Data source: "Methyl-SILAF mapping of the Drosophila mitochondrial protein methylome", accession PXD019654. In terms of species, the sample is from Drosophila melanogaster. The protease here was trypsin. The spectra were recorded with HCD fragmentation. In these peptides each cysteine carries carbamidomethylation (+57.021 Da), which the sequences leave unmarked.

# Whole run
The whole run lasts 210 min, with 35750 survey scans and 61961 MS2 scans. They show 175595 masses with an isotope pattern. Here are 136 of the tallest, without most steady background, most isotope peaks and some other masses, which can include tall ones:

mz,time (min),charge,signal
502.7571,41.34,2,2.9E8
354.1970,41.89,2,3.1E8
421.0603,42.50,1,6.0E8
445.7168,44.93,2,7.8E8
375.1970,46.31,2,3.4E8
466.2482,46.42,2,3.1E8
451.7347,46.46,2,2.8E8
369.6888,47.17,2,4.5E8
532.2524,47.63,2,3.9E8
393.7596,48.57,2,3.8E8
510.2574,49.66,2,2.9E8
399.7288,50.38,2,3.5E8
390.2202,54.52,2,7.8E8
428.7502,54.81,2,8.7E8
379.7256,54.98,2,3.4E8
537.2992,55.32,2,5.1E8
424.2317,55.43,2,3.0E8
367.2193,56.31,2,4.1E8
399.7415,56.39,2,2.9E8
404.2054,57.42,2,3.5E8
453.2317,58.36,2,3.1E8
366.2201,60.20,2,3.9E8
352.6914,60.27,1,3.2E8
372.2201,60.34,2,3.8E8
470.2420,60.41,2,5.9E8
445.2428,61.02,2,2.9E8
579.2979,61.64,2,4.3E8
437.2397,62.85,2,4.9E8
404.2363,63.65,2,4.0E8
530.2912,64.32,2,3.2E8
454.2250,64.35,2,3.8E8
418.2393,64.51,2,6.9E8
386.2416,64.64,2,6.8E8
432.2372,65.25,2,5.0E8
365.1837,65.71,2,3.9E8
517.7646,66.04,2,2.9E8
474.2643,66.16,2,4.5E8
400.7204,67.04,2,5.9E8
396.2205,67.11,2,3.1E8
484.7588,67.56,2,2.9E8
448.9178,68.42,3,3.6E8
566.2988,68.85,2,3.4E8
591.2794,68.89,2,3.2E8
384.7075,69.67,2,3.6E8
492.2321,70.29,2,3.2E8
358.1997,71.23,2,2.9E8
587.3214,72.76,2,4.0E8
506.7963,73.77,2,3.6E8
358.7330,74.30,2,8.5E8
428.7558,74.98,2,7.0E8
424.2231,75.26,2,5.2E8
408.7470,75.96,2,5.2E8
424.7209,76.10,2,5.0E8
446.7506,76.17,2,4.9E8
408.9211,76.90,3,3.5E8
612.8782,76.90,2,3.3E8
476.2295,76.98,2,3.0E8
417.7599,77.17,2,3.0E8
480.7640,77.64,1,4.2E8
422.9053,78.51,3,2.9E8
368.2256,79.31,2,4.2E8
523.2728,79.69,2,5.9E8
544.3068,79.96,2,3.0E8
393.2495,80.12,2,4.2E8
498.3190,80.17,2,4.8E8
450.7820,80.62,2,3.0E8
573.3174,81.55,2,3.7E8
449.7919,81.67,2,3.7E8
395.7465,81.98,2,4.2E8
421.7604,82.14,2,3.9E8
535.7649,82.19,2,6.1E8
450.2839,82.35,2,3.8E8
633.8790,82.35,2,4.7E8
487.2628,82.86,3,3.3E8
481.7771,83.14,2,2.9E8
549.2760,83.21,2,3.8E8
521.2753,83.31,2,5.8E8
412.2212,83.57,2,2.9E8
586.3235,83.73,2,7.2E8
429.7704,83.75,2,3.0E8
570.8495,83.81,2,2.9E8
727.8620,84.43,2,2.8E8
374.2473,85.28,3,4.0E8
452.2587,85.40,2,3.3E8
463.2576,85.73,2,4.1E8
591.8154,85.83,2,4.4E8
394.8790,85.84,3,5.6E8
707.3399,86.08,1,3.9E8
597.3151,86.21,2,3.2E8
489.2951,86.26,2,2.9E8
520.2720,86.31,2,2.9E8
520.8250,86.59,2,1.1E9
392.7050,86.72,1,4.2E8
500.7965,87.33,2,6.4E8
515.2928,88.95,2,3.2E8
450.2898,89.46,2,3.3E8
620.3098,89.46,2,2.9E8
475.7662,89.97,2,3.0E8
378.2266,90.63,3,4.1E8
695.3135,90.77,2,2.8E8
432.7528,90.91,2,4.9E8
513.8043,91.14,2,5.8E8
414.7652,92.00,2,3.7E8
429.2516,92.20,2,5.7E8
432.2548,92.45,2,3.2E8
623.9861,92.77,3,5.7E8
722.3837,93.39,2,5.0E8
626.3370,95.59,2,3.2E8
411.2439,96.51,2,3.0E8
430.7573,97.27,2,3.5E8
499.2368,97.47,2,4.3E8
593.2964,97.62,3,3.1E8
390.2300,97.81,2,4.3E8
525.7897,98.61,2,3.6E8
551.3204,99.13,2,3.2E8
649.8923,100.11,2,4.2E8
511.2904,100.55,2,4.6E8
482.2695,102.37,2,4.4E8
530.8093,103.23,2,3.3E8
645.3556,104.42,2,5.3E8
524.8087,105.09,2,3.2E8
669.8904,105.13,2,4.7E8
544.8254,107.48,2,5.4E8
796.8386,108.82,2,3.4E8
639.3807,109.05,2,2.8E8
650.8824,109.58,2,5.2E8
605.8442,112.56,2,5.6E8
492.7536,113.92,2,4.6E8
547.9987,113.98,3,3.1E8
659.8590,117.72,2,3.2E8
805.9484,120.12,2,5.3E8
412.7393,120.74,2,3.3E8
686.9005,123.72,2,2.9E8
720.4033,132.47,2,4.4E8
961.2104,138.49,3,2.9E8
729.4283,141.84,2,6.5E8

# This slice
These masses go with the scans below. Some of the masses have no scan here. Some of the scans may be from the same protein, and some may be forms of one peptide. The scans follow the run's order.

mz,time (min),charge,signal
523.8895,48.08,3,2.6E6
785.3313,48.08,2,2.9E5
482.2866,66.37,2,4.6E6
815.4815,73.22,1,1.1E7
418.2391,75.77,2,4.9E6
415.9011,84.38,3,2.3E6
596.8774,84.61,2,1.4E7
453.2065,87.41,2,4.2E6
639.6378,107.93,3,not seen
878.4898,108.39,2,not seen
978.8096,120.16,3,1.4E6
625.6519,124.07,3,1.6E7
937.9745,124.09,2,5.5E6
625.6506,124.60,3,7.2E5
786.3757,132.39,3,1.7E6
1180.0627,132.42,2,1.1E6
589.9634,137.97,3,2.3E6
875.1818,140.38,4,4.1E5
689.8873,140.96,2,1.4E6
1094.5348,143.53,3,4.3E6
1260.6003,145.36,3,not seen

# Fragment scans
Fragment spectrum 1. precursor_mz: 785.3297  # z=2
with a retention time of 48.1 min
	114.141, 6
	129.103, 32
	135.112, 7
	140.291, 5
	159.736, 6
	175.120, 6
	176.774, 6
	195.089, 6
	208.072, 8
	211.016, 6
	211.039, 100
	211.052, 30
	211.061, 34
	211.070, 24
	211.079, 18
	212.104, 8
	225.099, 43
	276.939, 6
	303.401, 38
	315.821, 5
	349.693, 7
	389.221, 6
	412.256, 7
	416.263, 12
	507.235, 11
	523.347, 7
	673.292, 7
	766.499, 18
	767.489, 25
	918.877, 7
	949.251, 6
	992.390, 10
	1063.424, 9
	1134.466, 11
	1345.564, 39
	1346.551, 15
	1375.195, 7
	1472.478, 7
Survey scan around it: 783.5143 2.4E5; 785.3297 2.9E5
Best candidate: SHPNAACMGHSMGGR
Match probability: 90%
Protein: sn-1-specific diacylglycerol lipase ABHD11 (CG2059, Q0E5L0)
Fragment matches:
* 175.12 = y1
* 992.39 = y9
* 1134.47 = y11
* 1345.56 = y13
* 225.10 = b2
* 507.24 = b5
* 1063.42 = b10

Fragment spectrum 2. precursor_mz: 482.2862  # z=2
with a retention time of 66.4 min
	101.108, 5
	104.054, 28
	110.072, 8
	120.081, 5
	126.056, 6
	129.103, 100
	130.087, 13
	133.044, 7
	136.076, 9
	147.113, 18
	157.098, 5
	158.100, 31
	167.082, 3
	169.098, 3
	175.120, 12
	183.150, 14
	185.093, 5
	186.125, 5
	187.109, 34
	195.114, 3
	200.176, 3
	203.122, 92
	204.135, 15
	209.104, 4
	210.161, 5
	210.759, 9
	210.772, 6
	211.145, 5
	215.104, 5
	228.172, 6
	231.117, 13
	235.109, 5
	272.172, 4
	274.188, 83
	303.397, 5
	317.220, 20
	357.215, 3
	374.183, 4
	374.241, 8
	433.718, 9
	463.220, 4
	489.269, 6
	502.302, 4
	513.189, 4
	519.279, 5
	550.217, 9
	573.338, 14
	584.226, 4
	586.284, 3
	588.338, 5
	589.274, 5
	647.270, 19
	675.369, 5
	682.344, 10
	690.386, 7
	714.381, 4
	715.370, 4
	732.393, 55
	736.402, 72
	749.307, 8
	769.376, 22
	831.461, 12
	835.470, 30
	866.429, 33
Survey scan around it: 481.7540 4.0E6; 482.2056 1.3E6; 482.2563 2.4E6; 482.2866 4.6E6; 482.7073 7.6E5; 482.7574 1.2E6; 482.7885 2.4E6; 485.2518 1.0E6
Best candidate: KVYAIDVR
Match probability: 99%
Protein: sn-1-specific diacylglycerol lipase ABHD11 (CG2059, Q0E5L0)
Fragment matches:
* 175.12 = y1
* 274.19 = y2
* 502.30 = y4
* 573.34 = y5
* 736.40 = y6
* 835.47 = y7
* 228.17 = b2
* 690.39 = b6
* 210.16 = b2-H2O
* 211.15 = b2-NH3
* 101.11 = a1
* 200.18 = a2
* 463.22 = internal YAID
* 136.08 = imm Y
Apparently also in the isolation window: MVGSVDNLK, 2+, precursor 481.75. Ions: y1 147.11, b2 231.12, y3 374.24, y4 489.27, y5 588.34, y6 675.37, y7 732.39, y8 831.46

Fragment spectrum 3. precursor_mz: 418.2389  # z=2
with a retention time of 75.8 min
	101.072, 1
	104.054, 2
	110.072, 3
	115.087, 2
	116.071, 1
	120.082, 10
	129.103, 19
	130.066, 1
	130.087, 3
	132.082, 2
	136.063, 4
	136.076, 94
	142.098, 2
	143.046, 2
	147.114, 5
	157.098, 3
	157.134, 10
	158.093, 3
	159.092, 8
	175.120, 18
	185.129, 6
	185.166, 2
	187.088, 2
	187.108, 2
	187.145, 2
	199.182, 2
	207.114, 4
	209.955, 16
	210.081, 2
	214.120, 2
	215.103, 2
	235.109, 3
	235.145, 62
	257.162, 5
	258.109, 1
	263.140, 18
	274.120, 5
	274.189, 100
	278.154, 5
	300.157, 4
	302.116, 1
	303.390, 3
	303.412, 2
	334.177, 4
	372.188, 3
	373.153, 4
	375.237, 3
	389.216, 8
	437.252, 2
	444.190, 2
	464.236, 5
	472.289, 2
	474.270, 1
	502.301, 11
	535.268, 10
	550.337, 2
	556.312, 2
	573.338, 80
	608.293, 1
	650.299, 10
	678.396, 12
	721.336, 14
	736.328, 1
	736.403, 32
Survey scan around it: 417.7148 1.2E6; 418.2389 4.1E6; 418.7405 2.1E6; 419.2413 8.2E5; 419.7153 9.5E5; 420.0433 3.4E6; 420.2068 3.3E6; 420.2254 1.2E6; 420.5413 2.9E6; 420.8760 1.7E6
Compared with scan 2, this peptide measures about 128.09 Da lighter. Recurring here: scan 2's y1, y2, y4, y5 and y6.
Best candidate: VYAIDVR
Match probability: 99%
Protein: sn-1-specific diacylglycerol lipase ABHD11 (CG2059, Q0E5L0)
Fragment matches:
* 175.12 = y1
* 274.19 = y2
* 389.22 = y3
* 502.30 = y4
* 573.34 = y5
* 736.40 = y6
* 263.14 = b2
* 334.18 = b3
* 158.09 = y1-NH3
* 257.16 = y2-NH3
* 372.19 = y3-NH3
* 556.31 = y5-NH3
* 235.15 = a2
* 157.13 = internal AI-CO
* 185.13 = internal AI
* 187.11 = internal DV-CO
* 207.11 = internal YA-CO
* 215.10 = internal DV
* 235.11 = internal YA
* 300.16 = internal AID
* 136.08 = imm Y
Apparently also in the isolation window: GVGALYVR, 2+, precursor 417.75. Ions: b2 157.10, b3 214.12, y3 437.25, y4 550.34, y6 678.40

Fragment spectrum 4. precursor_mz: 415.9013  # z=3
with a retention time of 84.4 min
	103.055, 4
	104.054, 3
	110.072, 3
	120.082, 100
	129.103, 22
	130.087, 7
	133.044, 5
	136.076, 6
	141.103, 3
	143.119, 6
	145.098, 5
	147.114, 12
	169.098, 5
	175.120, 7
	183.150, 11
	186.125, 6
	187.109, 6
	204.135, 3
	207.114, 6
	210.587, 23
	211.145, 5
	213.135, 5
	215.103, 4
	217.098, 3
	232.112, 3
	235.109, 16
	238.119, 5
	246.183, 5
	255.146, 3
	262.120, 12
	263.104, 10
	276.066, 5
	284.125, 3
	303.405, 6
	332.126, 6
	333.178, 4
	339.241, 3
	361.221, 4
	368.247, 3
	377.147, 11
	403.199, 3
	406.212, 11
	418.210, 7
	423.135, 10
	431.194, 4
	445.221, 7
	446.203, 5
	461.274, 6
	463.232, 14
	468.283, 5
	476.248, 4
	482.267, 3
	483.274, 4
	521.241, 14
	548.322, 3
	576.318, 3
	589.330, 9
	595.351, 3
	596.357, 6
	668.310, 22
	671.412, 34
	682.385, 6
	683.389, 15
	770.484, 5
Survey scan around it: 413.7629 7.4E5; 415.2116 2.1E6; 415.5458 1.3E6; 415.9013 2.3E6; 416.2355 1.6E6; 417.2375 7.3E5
Best candidate: VDFNVPIKEGK
Match probability: 99%
Protein: Phosphoglycerate kinase (Pgk, Q01604)
Fragment matches:
* 147.11 = y1
* 204.14 = y2
* 333.18 = y3
* 461.27 = y4
* 671.41 = y6
* 770.48 = y7
* 215.10 = b2
* 129.10 = y1-H2O
* 130.09 = y1-NH3
* 186.13 = y2-H2O
* 187.11 = a2
* 339.24 = internal PIK
* 377.15 = internal DFN
* 468.28 = internal PIKE
* 120.08 = imm F
Apparently also in the isolation window: KYNGIFDCVK, 3+, precursor 415.21. Ions: y2 246.18, b3 406.21, b4 463.23, y4 521.24, b5 576.32, y5 668.31

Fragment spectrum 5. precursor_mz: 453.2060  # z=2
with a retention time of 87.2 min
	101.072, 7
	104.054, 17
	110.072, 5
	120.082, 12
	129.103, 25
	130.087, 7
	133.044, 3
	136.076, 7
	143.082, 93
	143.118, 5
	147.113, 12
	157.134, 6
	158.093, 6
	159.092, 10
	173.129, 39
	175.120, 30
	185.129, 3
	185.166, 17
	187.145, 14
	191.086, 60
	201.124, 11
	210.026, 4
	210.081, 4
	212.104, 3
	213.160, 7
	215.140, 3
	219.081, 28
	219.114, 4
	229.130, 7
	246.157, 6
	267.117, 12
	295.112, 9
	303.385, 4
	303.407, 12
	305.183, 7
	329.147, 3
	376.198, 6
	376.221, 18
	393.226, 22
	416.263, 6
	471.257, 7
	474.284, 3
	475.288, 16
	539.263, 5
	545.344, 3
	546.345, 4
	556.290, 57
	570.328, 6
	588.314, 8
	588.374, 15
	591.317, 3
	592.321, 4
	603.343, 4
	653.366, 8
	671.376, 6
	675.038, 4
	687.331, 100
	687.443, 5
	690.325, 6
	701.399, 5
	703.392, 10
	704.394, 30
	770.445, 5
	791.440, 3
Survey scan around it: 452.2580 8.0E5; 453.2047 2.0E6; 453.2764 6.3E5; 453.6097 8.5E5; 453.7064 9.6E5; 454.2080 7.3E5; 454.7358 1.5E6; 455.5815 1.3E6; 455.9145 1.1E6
Best candidate: SMMYFAR
Match probability: 99%
Protein: sn-1-specific diacylglycerol lipase ABHD11 (CG2059, Q0E5L0)
Fragment matches:
* 175.12 = y1
* 246.16 = y2
* 393.23 = y3
* 556.29 = y4
* 687.33 = y5
* 219.08 = b2
* 158.09 = y1-NH3
* 229.13 = y2-NH3
* 376.20 = y3-NH3
* 539.26 = y4-NH3
* 191.09 = a2
* 219.11 = internal FA
* 267.12 = internal MY-CO
* 295.11 = internal MY
* 104.05 = imm M
* 120.08 = imm F
* 136.08 = imm Y

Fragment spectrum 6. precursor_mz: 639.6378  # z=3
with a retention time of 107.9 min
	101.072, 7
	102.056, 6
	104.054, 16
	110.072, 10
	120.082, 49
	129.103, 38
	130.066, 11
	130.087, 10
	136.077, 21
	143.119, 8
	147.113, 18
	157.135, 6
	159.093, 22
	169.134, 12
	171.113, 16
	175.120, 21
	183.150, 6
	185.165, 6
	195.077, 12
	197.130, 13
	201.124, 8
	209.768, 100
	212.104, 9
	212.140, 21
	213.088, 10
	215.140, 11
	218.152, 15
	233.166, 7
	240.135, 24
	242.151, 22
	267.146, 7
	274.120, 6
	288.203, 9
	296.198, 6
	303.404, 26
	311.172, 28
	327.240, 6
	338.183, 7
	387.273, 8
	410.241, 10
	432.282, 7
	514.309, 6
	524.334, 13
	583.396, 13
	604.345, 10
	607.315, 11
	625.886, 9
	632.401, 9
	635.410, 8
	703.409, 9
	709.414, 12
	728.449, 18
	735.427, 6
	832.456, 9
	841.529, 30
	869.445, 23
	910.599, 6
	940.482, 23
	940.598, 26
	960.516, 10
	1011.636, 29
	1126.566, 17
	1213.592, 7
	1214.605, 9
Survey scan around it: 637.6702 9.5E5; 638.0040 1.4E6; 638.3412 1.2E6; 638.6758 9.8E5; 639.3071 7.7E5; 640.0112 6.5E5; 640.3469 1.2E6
Best candidate: NPDTGAFSWACNAHVLR selected as M+1
Match probability: 85%
Fragment matches:
* 175.12 = y1
* 288.20 = y2
* 387.27 = y3
* 524.33 = y4
* 709.41 = y6
* 869.45 = y7
* 940.48 = y8
* 1126.57 = y9
* 1213.59 = y10
* 212.10 = b2
* 195.08 = b2-NH3
* 110.07 = imm H
* 120.08 = imm F
* 159.09 = imm W
* 1214.61 = y10 iso1

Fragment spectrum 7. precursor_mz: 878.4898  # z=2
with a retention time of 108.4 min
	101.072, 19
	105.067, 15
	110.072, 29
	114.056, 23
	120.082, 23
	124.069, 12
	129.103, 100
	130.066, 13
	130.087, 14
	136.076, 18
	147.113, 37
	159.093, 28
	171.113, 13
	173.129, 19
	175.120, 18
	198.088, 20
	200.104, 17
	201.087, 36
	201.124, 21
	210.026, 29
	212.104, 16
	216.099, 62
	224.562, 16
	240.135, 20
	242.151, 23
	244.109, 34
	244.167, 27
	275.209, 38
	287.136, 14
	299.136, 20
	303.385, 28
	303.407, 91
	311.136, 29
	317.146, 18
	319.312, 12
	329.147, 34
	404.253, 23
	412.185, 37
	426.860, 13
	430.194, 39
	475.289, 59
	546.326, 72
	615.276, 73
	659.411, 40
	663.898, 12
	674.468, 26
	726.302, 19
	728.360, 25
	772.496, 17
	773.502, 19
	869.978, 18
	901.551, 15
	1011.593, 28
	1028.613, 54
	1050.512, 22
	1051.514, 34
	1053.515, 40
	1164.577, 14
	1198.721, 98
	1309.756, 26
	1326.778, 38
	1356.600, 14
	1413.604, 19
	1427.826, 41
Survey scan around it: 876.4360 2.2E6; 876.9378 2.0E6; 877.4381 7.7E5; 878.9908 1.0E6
Best candidate: [+42.0106]-ASQTQGIQQLLAAEKK
Match probability: 99%
Protein: V-type proton ATPase subunit G (Vha13, Q9XZH6)
Fragment matches:
* 147.11 = y1
* 275.21 = y2
* 404.25 = y3
* 475.29 = y4
* 546.33 = y5
* 659.41 = y6
* 772.50 = y7
* 1028.61 = y9
* 1198.72 = y11
* 1326.78 = y12
* 663.90 = y12²⁺
* 1427.83 = y13
* 114.06 = b1
* 201.09 = b2
* 329.15 = b3
* 430.19 = b4
* 615.28 = b6
* 728.36 = b7
* 129.10 = y1-H2O
* 130.09 = y1-NH3
* 1011.59 = y9-NH3
* 1309.76 = y12-NH3
* 311.14 = b3-H2O
* 412.19 = b4-H2O
* 869.98 = prec-NH3²⁺
* 171.11 = internal GI
* 198.09 = internal SQ-H2O
* 216.10 = internal SQ
* 242.15 = internal IQ
* 287.14 = internal TQG
* 299.14 = internal SQT-H2O
* 317.15 = internal SQT
* 101.07 = imm Q

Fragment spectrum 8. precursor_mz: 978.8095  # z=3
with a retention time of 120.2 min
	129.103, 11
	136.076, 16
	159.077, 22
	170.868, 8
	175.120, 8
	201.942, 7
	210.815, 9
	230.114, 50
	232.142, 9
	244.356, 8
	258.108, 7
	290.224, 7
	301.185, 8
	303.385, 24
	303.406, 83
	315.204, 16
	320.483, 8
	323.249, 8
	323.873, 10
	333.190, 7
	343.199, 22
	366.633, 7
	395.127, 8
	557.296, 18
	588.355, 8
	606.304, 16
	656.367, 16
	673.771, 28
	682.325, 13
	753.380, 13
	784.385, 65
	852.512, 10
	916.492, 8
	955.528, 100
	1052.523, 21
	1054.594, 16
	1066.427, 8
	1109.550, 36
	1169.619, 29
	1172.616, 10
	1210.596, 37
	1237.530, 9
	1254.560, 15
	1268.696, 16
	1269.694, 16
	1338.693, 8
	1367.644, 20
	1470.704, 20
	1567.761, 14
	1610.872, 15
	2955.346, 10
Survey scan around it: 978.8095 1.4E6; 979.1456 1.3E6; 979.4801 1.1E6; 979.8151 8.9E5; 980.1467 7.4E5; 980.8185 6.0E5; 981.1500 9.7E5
Best candidate: FDKYQSNLEELPPYTGPTTFICGTR
Match probability: 90%
Protein: sn-1-specific diacylglycerol lipase ABHD11 (CG2059, Q0E5L0)
Fragment matches:
* 175.12 = y1
* 333.19 = y3
* 606.30 = y5
* 753.38 = y6
* 1052.52 = y9
* 1109.55 = y10
* 1210.60 = y11
* 1470.70 = y13
* 1567.76 = y14
* 784.39 = y14²⁺
* 682.33 = b5
* 1254.56 = b10
* 1367.64 = b11
* 1237.53 = b10-NH3
* 136.08 = imm Y

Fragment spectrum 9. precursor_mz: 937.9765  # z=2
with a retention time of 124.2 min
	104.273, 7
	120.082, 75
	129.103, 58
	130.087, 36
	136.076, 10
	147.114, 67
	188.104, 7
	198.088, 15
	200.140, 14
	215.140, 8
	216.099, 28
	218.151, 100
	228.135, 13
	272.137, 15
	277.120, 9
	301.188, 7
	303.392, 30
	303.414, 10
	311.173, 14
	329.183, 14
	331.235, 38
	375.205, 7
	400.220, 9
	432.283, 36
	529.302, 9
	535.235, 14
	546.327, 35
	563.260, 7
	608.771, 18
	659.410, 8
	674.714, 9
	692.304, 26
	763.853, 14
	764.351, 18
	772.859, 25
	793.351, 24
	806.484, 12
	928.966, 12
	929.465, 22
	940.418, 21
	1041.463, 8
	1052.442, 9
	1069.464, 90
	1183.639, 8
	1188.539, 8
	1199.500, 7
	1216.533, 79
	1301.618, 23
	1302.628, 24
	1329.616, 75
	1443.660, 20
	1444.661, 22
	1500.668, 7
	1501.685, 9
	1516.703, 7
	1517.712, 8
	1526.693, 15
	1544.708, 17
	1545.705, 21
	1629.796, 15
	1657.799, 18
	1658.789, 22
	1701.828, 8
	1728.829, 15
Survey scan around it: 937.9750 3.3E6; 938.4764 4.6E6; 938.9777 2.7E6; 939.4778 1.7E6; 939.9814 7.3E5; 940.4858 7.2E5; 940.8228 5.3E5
Best candidate: RDYQETFEFINTLAK
Match probability: 99%
Protein: Isocitrate dehydrogenase [NADP] (Idh, B7Z0E0)
Fragment matches:
* 147.11 = y1
* 218.15 = y2
* 331.24 = y3
* 432.28 = y4
* 546.33 = y5
* 659.41 = y6
* 806.48 = y7
* 1183.64 = y10
* 272.14 = b2
* 563.26 = b4
* 692.30 = b5
* 793.35 = b6
* 940.42 = b7
* 1069.46 = b8
* 535.24 = b8²⁺
* 1216.53 = b9
* 608.77 = b9²⁺
* 1329.62 = b10
* 1443.66 = b11
* 1544.71 = b12
* 772.86 = b12²⁺
* 1657.80 = b13
* 1728.83 = b14
* 129.10 = y1-H2O
* 130.09 = y1-NH3
* 200.14 = y2-H2O
* 529.30 = y5-NH3
* 1052.44 = b8-NH3
* 1199.50 = b9-NH3
* 1526.69 = b12-H2O
* 763.85 = b12-H2O²⁺
* 764.35 = b12-NH3²⁺
* 1041.46 = a8
* 1188.54 = a9
* 1301.62 = a10
* 1629.80 = a13
* 928.97 = prec-H2O²⁺
* 929.47 = prec-NH3²⁺
* 188.10 = internal NT-CO
* 198.09 = internal NT-H2O
* 215.14 = internal TL
* 216.10 = internal NT
* 228.14 = internal IN
* 277.12 = internal FE
* 311.17 = internal INT-H2O
* 329.18 = internal INT
* 375.21 = internal FIN
* 400.22 = internal NTLA
* 120.08 = imm F
* 136.08 = imm Y
* 1302.63 = a10 iso1
* 1444.66 = b11 iso1
* 1545.71 = b12 iso1
* 1658.79 = b13 iso1

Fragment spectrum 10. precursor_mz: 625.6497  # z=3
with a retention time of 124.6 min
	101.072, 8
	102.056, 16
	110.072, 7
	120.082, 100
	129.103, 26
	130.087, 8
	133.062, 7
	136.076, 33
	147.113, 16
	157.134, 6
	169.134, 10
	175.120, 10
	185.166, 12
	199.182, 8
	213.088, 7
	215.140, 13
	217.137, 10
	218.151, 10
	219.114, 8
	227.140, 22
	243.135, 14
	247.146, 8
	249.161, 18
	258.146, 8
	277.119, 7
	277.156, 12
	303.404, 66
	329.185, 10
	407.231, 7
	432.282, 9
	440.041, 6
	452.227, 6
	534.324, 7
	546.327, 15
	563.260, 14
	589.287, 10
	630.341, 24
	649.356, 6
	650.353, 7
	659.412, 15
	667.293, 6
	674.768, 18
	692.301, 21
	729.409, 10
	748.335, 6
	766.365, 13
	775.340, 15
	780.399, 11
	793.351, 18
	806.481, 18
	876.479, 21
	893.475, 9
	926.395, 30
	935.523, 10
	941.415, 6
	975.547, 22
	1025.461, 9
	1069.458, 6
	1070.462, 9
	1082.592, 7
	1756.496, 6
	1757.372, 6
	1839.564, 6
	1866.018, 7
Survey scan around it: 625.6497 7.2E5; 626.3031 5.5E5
Same neutral mass as scan 9, at another charge and at about the same time. The peaks in common include that scan's b6, b8, y1, y2, y4, y5, y6 and y7.
Best candidate: RDYQETFEFINTLAK
Match probability: 99%
Protein: Isocitrate dehydrogenase [NADP] (Idh, B7Z0E0)
Fragment matches:
* 147.11 = y1
* 218.15 = y2
* 432.28 = y4
* 546.33 = y5
* 659.41 = y6
* 806.48 = y7
* 935.52 = y8
* 1082.59 = y9
* 563.26 = b4
* 692.30 = b5
* 793.35 = b6
* 1069.46 = b8
* 129.10 = y1-H2O
* 130.09 = y1-NH3
* 775.34 = b6-H2O
* 329.19 = internal INT
* 101.07 = imm Q
* 102.06 = imm E
* 120.08 = imm F
* 136.08 = imm Y

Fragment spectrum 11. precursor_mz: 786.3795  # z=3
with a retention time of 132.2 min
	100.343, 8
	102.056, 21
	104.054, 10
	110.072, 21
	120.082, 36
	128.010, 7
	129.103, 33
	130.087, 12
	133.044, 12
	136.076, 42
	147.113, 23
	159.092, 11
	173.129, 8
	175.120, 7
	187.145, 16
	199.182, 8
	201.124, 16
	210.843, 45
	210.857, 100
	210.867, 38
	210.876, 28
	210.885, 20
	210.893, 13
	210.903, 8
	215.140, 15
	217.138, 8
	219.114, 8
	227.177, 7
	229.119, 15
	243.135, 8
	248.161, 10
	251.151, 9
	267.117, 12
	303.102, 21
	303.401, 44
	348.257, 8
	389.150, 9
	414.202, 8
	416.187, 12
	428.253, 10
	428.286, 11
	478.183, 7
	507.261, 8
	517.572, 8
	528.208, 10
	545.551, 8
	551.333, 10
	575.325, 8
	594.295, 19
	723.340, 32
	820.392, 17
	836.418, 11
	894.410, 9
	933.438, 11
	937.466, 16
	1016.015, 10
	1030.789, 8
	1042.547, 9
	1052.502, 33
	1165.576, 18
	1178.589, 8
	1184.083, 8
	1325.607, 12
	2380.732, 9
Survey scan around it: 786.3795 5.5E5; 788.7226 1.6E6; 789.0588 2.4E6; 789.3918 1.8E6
Best candidate: QFADTLEQVCIDTIESGAMTK
Match probability: 90%
Protein: Isocitrate dehydrogenase [NADP] (Idh, B7Z0E0)
Fragment matches:
* 147.11 = y1
* 248.16 = y2
* 507.26 = y5
* 594.30 = y6
* 723.34 = y7
* 836.42 = y8
* 937.47 = y9
* 1052.50 = y10
* 1165.58 = y11
* 1325.61 = y12
* 933.44 = b8
* 129.10 = y1-H2O
* 130.09 = y1-NH3
* 389.15 = internal CID
* 102.06 = imm E
* 104.05 = imm M
* 120.08 = imm F
* 133.04 = imm C(cam)

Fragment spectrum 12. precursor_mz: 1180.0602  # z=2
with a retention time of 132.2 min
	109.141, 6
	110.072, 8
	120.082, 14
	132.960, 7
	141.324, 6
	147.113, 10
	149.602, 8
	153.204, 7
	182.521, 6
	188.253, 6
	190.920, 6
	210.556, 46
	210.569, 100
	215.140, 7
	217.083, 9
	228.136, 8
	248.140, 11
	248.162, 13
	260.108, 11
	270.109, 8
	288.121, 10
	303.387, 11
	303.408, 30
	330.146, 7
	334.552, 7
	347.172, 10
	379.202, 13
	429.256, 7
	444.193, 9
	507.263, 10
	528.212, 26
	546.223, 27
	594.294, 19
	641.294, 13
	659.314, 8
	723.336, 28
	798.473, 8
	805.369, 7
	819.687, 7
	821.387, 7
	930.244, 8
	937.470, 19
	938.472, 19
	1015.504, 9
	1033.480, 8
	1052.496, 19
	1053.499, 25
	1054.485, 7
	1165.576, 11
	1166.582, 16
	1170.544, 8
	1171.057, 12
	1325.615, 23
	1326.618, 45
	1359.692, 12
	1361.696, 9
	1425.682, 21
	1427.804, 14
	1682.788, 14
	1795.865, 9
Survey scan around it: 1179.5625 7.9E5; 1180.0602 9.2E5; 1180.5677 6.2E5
Best candidate: QFADTLEQ[+0.9840]VCIDTIESGAMTK selected as M+1
Match probability: 70%
Next best: QFADTLEQVCIDTIESGAMTK selected as M+2 20%
Protein: Isocitrate dehydrogenase [NADP] (Idh, B7Z0E0)
Fragment matches for the leading candidate:
* 147.11 = y1
* 248.16 = y2
* 379.20 = y3
* 507.26 = y5
* 594.29 = y6
* 723.34 = y7
* 937.47 = y9
* 1052.50 = y10
* 1165.58 = y11
* 1325.62 = y12
* 1682.79 = y15
* 1795.87 = y16
* 347.17 = b3
* 805.37 = b7
* 1033.48 = b9
* 330.15 = b3-NH3
* 444.19 = b4-H2O
* 546.22 = b5-NH3
* 659.31 = b6-NH3
* 248.14 = a2
* 1170.54 = prec-H2O²⁺
* 260.11 = internal GAM
* 270.11 = internal ADT-H2O
* 288.12 = internal ADT
* 120.08 = imm F
* 938.47 = y9 iso1
* 1053.50 = y10 iso1
* 1166.58 = y11 iso1
* 1326.62 = y12 iso1

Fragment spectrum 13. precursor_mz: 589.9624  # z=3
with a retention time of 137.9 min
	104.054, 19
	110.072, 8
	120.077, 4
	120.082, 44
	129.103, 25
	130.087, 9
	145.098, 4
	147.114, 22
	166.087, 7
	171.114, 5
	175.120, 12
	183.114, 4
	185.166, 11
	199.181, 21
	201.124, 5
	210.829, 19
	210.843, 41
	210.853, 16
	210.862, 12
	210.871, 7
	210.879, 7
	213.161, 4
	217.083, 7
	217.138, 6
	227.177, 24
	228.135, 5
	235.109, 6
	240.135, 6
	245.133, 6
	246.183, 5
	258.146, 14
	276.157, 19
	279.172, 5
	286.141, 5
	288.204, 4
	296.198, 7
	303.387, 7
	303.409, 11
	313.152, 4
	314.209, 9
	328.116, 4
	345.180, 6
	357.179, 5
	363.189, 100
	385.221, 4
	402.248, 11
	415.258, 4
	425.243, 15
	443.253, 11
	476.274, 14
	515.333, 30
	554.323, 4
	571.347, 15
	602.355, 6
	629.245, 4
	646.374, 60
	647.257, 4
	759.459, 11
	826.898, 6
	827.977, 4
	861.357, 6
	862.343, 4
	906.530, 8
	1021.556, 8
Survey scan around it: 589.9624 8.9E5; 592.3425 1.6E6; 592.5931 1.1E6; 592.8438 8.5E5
Best candidate: ATEDETVDFIMLNLR selected as M+1
Match probability: 99%
Protein: sn-1-specific diacylglycerol lipase ABHD11 (CG2059, Q0E5L0)
Fragment matches:
* 175.12 = y1
* 288.20 = y2
* 402.25 = y3
* 515.33 = y4
* 646.37 = y5
* 759.46 = y6
* 906.53 = y7
* 1021.56 = y8
* 647.26 = b6
* 861.36 = b8
* 385.22 = y3-NH3
* 629.25 = b6-H2O
* 145.10 = a2
* 104.05 = imm M
* 120.08 = imm F

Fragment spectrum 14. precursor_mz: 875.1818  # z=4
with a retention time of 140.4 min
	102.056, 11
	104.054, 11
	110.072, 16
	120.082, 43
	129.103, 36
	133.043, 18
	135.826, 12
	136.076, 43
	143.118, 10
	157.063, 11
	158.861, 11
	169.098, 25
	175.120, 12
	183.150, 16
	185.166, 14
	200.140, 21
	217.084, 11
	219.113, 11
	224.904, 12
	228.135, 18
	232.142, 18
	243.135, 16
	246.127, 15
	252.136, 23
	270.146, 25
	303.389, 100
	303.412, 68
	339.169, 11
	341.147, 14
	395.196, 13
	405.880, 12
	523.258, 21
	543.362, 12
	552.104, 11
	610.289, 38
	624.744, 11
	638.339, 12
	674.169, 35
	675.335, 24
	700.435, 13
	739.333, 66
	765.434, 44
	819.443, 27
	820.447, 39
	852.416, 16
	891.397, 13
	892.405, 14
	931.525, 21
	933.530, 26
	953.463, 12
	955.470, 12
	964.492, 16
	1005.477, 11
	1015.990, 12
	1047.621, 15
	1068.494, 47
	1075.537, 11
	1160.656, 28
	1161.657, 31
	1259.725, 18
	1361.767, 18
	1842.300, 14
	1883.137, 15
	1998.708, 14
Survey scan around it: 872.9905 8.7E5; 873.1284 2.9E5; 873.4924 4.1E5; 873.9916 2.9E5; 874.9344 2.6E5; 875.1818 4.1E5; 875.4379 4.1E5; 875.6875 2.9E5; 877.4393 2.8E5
Best candidate: AKLDNNEPLKQFADTLEQVCIDTIESGAM[+15.9949]TK selected as M+2
Match probability: 40%
Next best: AKLDNNEPLKQFADTLEQ[+0.9840]VCIDTIESGAM[+15.9949]TK selected as M+1 35%; AKLDNN[+0.9840]EPLKQFADTLEQVCIDTIESGAM[+15.9949]TK selected as M+1 5%; AKLDN[+0.9840]NEPLKQFADTLEQVCIDTIESGAM[+15.9949]TK selected as M+1 5%
Protein: Isocitrate dehydrogenase [NADP] (Idh, B7Z0E0)
Fragment matches for the leading candidate:
* 395.20 = y3
* 523.26 = y5
* 610.29 = y6
* 739.33 = y7
* 852.42 = y8
* 953.46 = y9
* 1068.49 = y10
* 200.14 = b2
* 964.49 = b17²⁺
* 129.10 = y1-H2O
* 675.34 = y7-CH4SO
* 341.15 = internal NEP
* 102.06 = imm E
* 104.05 = imm M
* 120.08 = imm F
* 133.04 = imm C(cam)

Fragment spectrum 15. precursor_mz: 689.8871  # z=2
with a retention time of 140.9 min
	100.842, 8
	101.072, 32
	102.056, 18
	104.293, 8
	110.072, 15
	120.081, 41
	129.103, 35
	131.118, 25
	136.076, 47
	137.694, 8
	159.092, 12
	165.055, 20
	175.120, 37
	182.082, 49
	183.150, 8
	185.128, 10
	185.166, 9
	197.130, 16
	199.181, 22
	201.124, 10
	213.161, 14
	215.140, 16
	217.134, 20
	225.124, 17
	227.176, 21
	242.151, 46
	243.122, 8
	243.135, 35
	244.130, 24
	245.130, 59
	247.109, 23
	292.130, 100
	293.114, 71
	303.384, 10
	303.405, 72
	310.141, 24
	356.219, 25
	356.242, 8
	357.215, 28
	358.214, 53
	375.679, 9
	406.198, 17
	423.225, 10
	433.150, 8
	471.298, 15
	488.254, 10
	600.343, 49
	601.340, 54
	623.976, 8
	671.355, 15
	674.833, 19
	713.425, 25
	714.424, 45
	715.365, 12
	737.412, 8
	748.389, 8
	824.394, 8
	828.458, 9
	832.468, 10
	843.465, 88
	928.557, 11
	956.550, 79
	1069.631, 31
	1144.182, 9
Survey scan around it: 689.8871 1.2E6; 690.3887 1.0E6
Best candidate: KDPFILEILQY
Match probability: 99%
Protein: V-type proton ATPase subunit G (Vha13, Q9XZH6)
Fragment matches:
* 182.08 = y1
* 310.14 = y2
* 423.23 = y3
* 244.13 = b2
* 488.25 = b4
* 601.34 = b5
* 714.42 = b6
* 843.47 = b7
* 956.55 = b8
* 1069.63 = b9
* 292.13 = y2-H2O
* 293.11 = y2-NH3
* 406.20 = y3-NH3
* 928.56 = a8
* 356.22 = internal ILE
* 358.21 = internal PFI
* 471.30 = internal PFIL
* 600.34 = internal PFILE
* 713.43 = internal PFILEI
* 101.07 = imm Q
* 102.06 = imm E
* 120.08 = imm F
* 136.08 = imm Y

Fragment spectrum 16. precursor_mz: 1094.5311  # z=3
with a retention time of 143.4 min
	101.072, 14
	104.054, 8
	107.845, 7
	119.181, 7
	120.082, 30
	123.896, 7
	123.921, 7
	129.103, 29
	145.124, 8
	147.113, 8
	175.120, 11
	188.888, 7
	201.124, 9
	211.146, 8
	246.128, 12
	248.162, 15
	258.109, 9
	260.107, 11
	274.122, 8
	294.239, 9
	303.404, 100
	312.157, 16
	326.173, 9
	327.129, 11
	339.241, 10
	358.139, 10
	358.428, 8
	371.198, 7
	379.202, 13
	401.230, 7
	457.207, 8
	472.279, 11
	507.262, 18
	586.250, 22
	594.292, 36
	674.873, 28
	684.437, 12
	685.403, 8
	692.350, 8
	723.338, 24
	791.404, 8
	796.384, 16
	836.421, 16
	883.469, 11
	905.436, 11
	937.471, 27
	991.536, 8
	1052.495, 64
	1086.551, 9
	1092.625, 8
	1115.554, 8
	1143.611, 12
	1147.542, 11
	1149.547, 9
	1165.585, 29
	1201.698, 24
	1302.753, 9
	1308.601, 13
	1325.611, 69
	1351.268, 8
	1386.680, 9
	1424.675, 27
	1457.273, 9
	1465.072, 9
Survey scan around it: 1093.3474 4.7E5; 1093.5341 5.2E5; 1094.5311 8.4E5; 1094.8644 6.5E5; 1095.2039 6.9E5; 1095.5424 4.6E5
Best candidate: LDNNEPLKQ[+0.9840]FADTLEQVCIDTIESGAMTK
Match probability: 45%
Next best: LDNNEPLKQFADTLEQVCIDTIESGAMTK selected as M+1 35%; LDNNEPLKQFADTLEQ[+0.9840]VCIDTIESGAMTK 10%
Protein: Isocitrate dehydrogenase [NADP] (Idh, B7Z0E0)
Fragment matches for the leading candidate:
* 147.11 = y1
* 248.16 = y2
* 379.20 = y3
* 507.26 = y5
* 594.29 = y6
* 723.34 = y7
* 836.42 = y8
* 937.47 = y9
* 1052.50 = y10
* 1165.59 = y11
* 1325.61 = y12
* 1424.68 = y13
* 457.21 = b4
* 586.25 = b5
* 796.38 = b7
* 1115.55 = b19²⁺
* 129.10 = y1-H2O
* 1308.60 = y12-NH3
* 201.12 = a2
* 211.15 = internal PL
* 246.13 = internal CI-CO
* 258.11 = internal EQ
* 260.11 = internal VC
* 274.12 = internal CI
* 339.24 = internal PLK
* 358.14 = internal NNE
* 101.07 = imm Q
* 104.05 = imm M
* 120.08 = imm F

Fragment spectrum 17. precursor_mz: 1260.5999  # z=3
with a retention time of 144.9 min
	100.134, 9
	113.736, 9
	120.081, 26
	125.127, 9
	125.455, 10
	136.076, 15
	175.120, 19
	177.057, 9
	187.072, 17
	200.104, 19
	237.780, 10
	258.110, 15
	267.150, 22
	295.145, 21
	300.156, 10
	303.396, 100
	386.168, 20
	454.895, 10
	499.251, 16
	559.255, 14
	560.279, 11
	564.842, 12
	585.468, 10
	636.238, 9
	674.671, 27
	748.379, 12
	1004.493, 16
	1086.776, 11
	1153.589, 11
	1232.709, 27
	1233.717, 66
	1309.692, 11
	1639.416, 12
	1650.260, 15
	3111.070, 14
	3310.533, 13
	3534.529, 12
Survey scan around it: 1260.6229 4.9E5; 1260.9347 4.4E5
Best candidate: unidentified

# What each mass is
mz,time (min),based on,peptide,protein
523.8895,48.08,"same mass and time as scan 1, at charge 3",SHPNAACMGHSMGGR,sn-1-specific diacylglycerol lipase ABHD11 (Q0E5L0)
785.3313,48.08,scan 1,SHPNAACMGHSMGGR,sn-1-specific diacylglycerol lipase ABHD11 (Q0E5L0)
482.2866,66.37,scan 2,KVYAIDVR,sn-1-specific diacylglycerol lipase ABHD11 (Q0E5L0)
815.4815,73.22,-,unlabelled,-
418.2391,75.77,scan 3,VYAIDVR,sn-1-specific diacylglycerol lipase ABHD11 (Q0E5L0)
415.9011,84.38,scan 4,VDFNVPIKEGK,Pgk
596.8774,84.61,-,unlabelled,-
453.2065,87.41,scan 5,SMMYFAR,sn-1-specific diacylglycerol lipase ABHD11 (Q0E5L0)
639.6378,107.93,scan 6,NPDTGAFSWACNAHVLR selected as M+1,-
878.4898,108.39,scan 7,[+42.0106]-ASQTQGIQQLLAAEKK,Vha13
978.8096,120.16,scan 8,FDKYQSNLEELPPYTGPTTFICGTR,sn-1-specific diacylglycerol lipase ABHD11 (Q0E5L0)
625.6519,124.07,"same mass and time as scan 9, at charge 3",RDYQETFEFINTLAK,Idh
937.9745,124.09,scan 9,RDYQETFEFINTLAK,Idh
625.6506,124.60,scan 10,RDYQETFEFINTLAK,Idh
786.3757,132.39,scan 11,QFADTLEQVCIDTIESGAMTK,Idh
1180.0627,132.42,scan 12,QFADTLEQ[+0.9840]VCIDTIESGAMTK selected as M+1 (uncertain),Idh
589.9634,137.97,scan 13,ATEDETVDFIMLNLR selected as M+1,sn-1-specific diacylglycerol lipase ABHD11 (Q0E5L0)
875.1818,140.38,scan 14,AKLDNNEPLKQFADTLEQVCIDTIESGAM[+15.9949]TK selected as M+2 (uncertain),Idh
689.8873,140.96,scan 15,KDPFILEILQY,Vha13
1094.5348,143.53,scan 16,LDNNEPLKQ[+0.9840]FADTLEQVCIDTIESGAMTK (uncertain),Idh
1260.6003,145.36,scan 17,unlabelled,-

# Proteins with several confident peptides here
- Scans 1, 2, 3, 5, 8 and 13: 6 peptides of sn-1-specific diacylglycerol lipase ABHD11 (CG2059, Q0E5L0). These scans cover residues 82-89, 117-138, 196-210 and 234-258 of its 308 residues.
- Scans 7 and 15: 2 peptides of V-type proton ATPase subunit G (Vha13, Q9XZH6). These scans cover residues 2-17 and 92-102 of its 117 residues.
- Scans 9, 10, 11, 12, 14 and 16: 4 peptides of Isocitrate dehydrogenase [NADP] (Idh, B7Z0E0). These scans cover residues 405-435 and 451-465 of its 479 residues.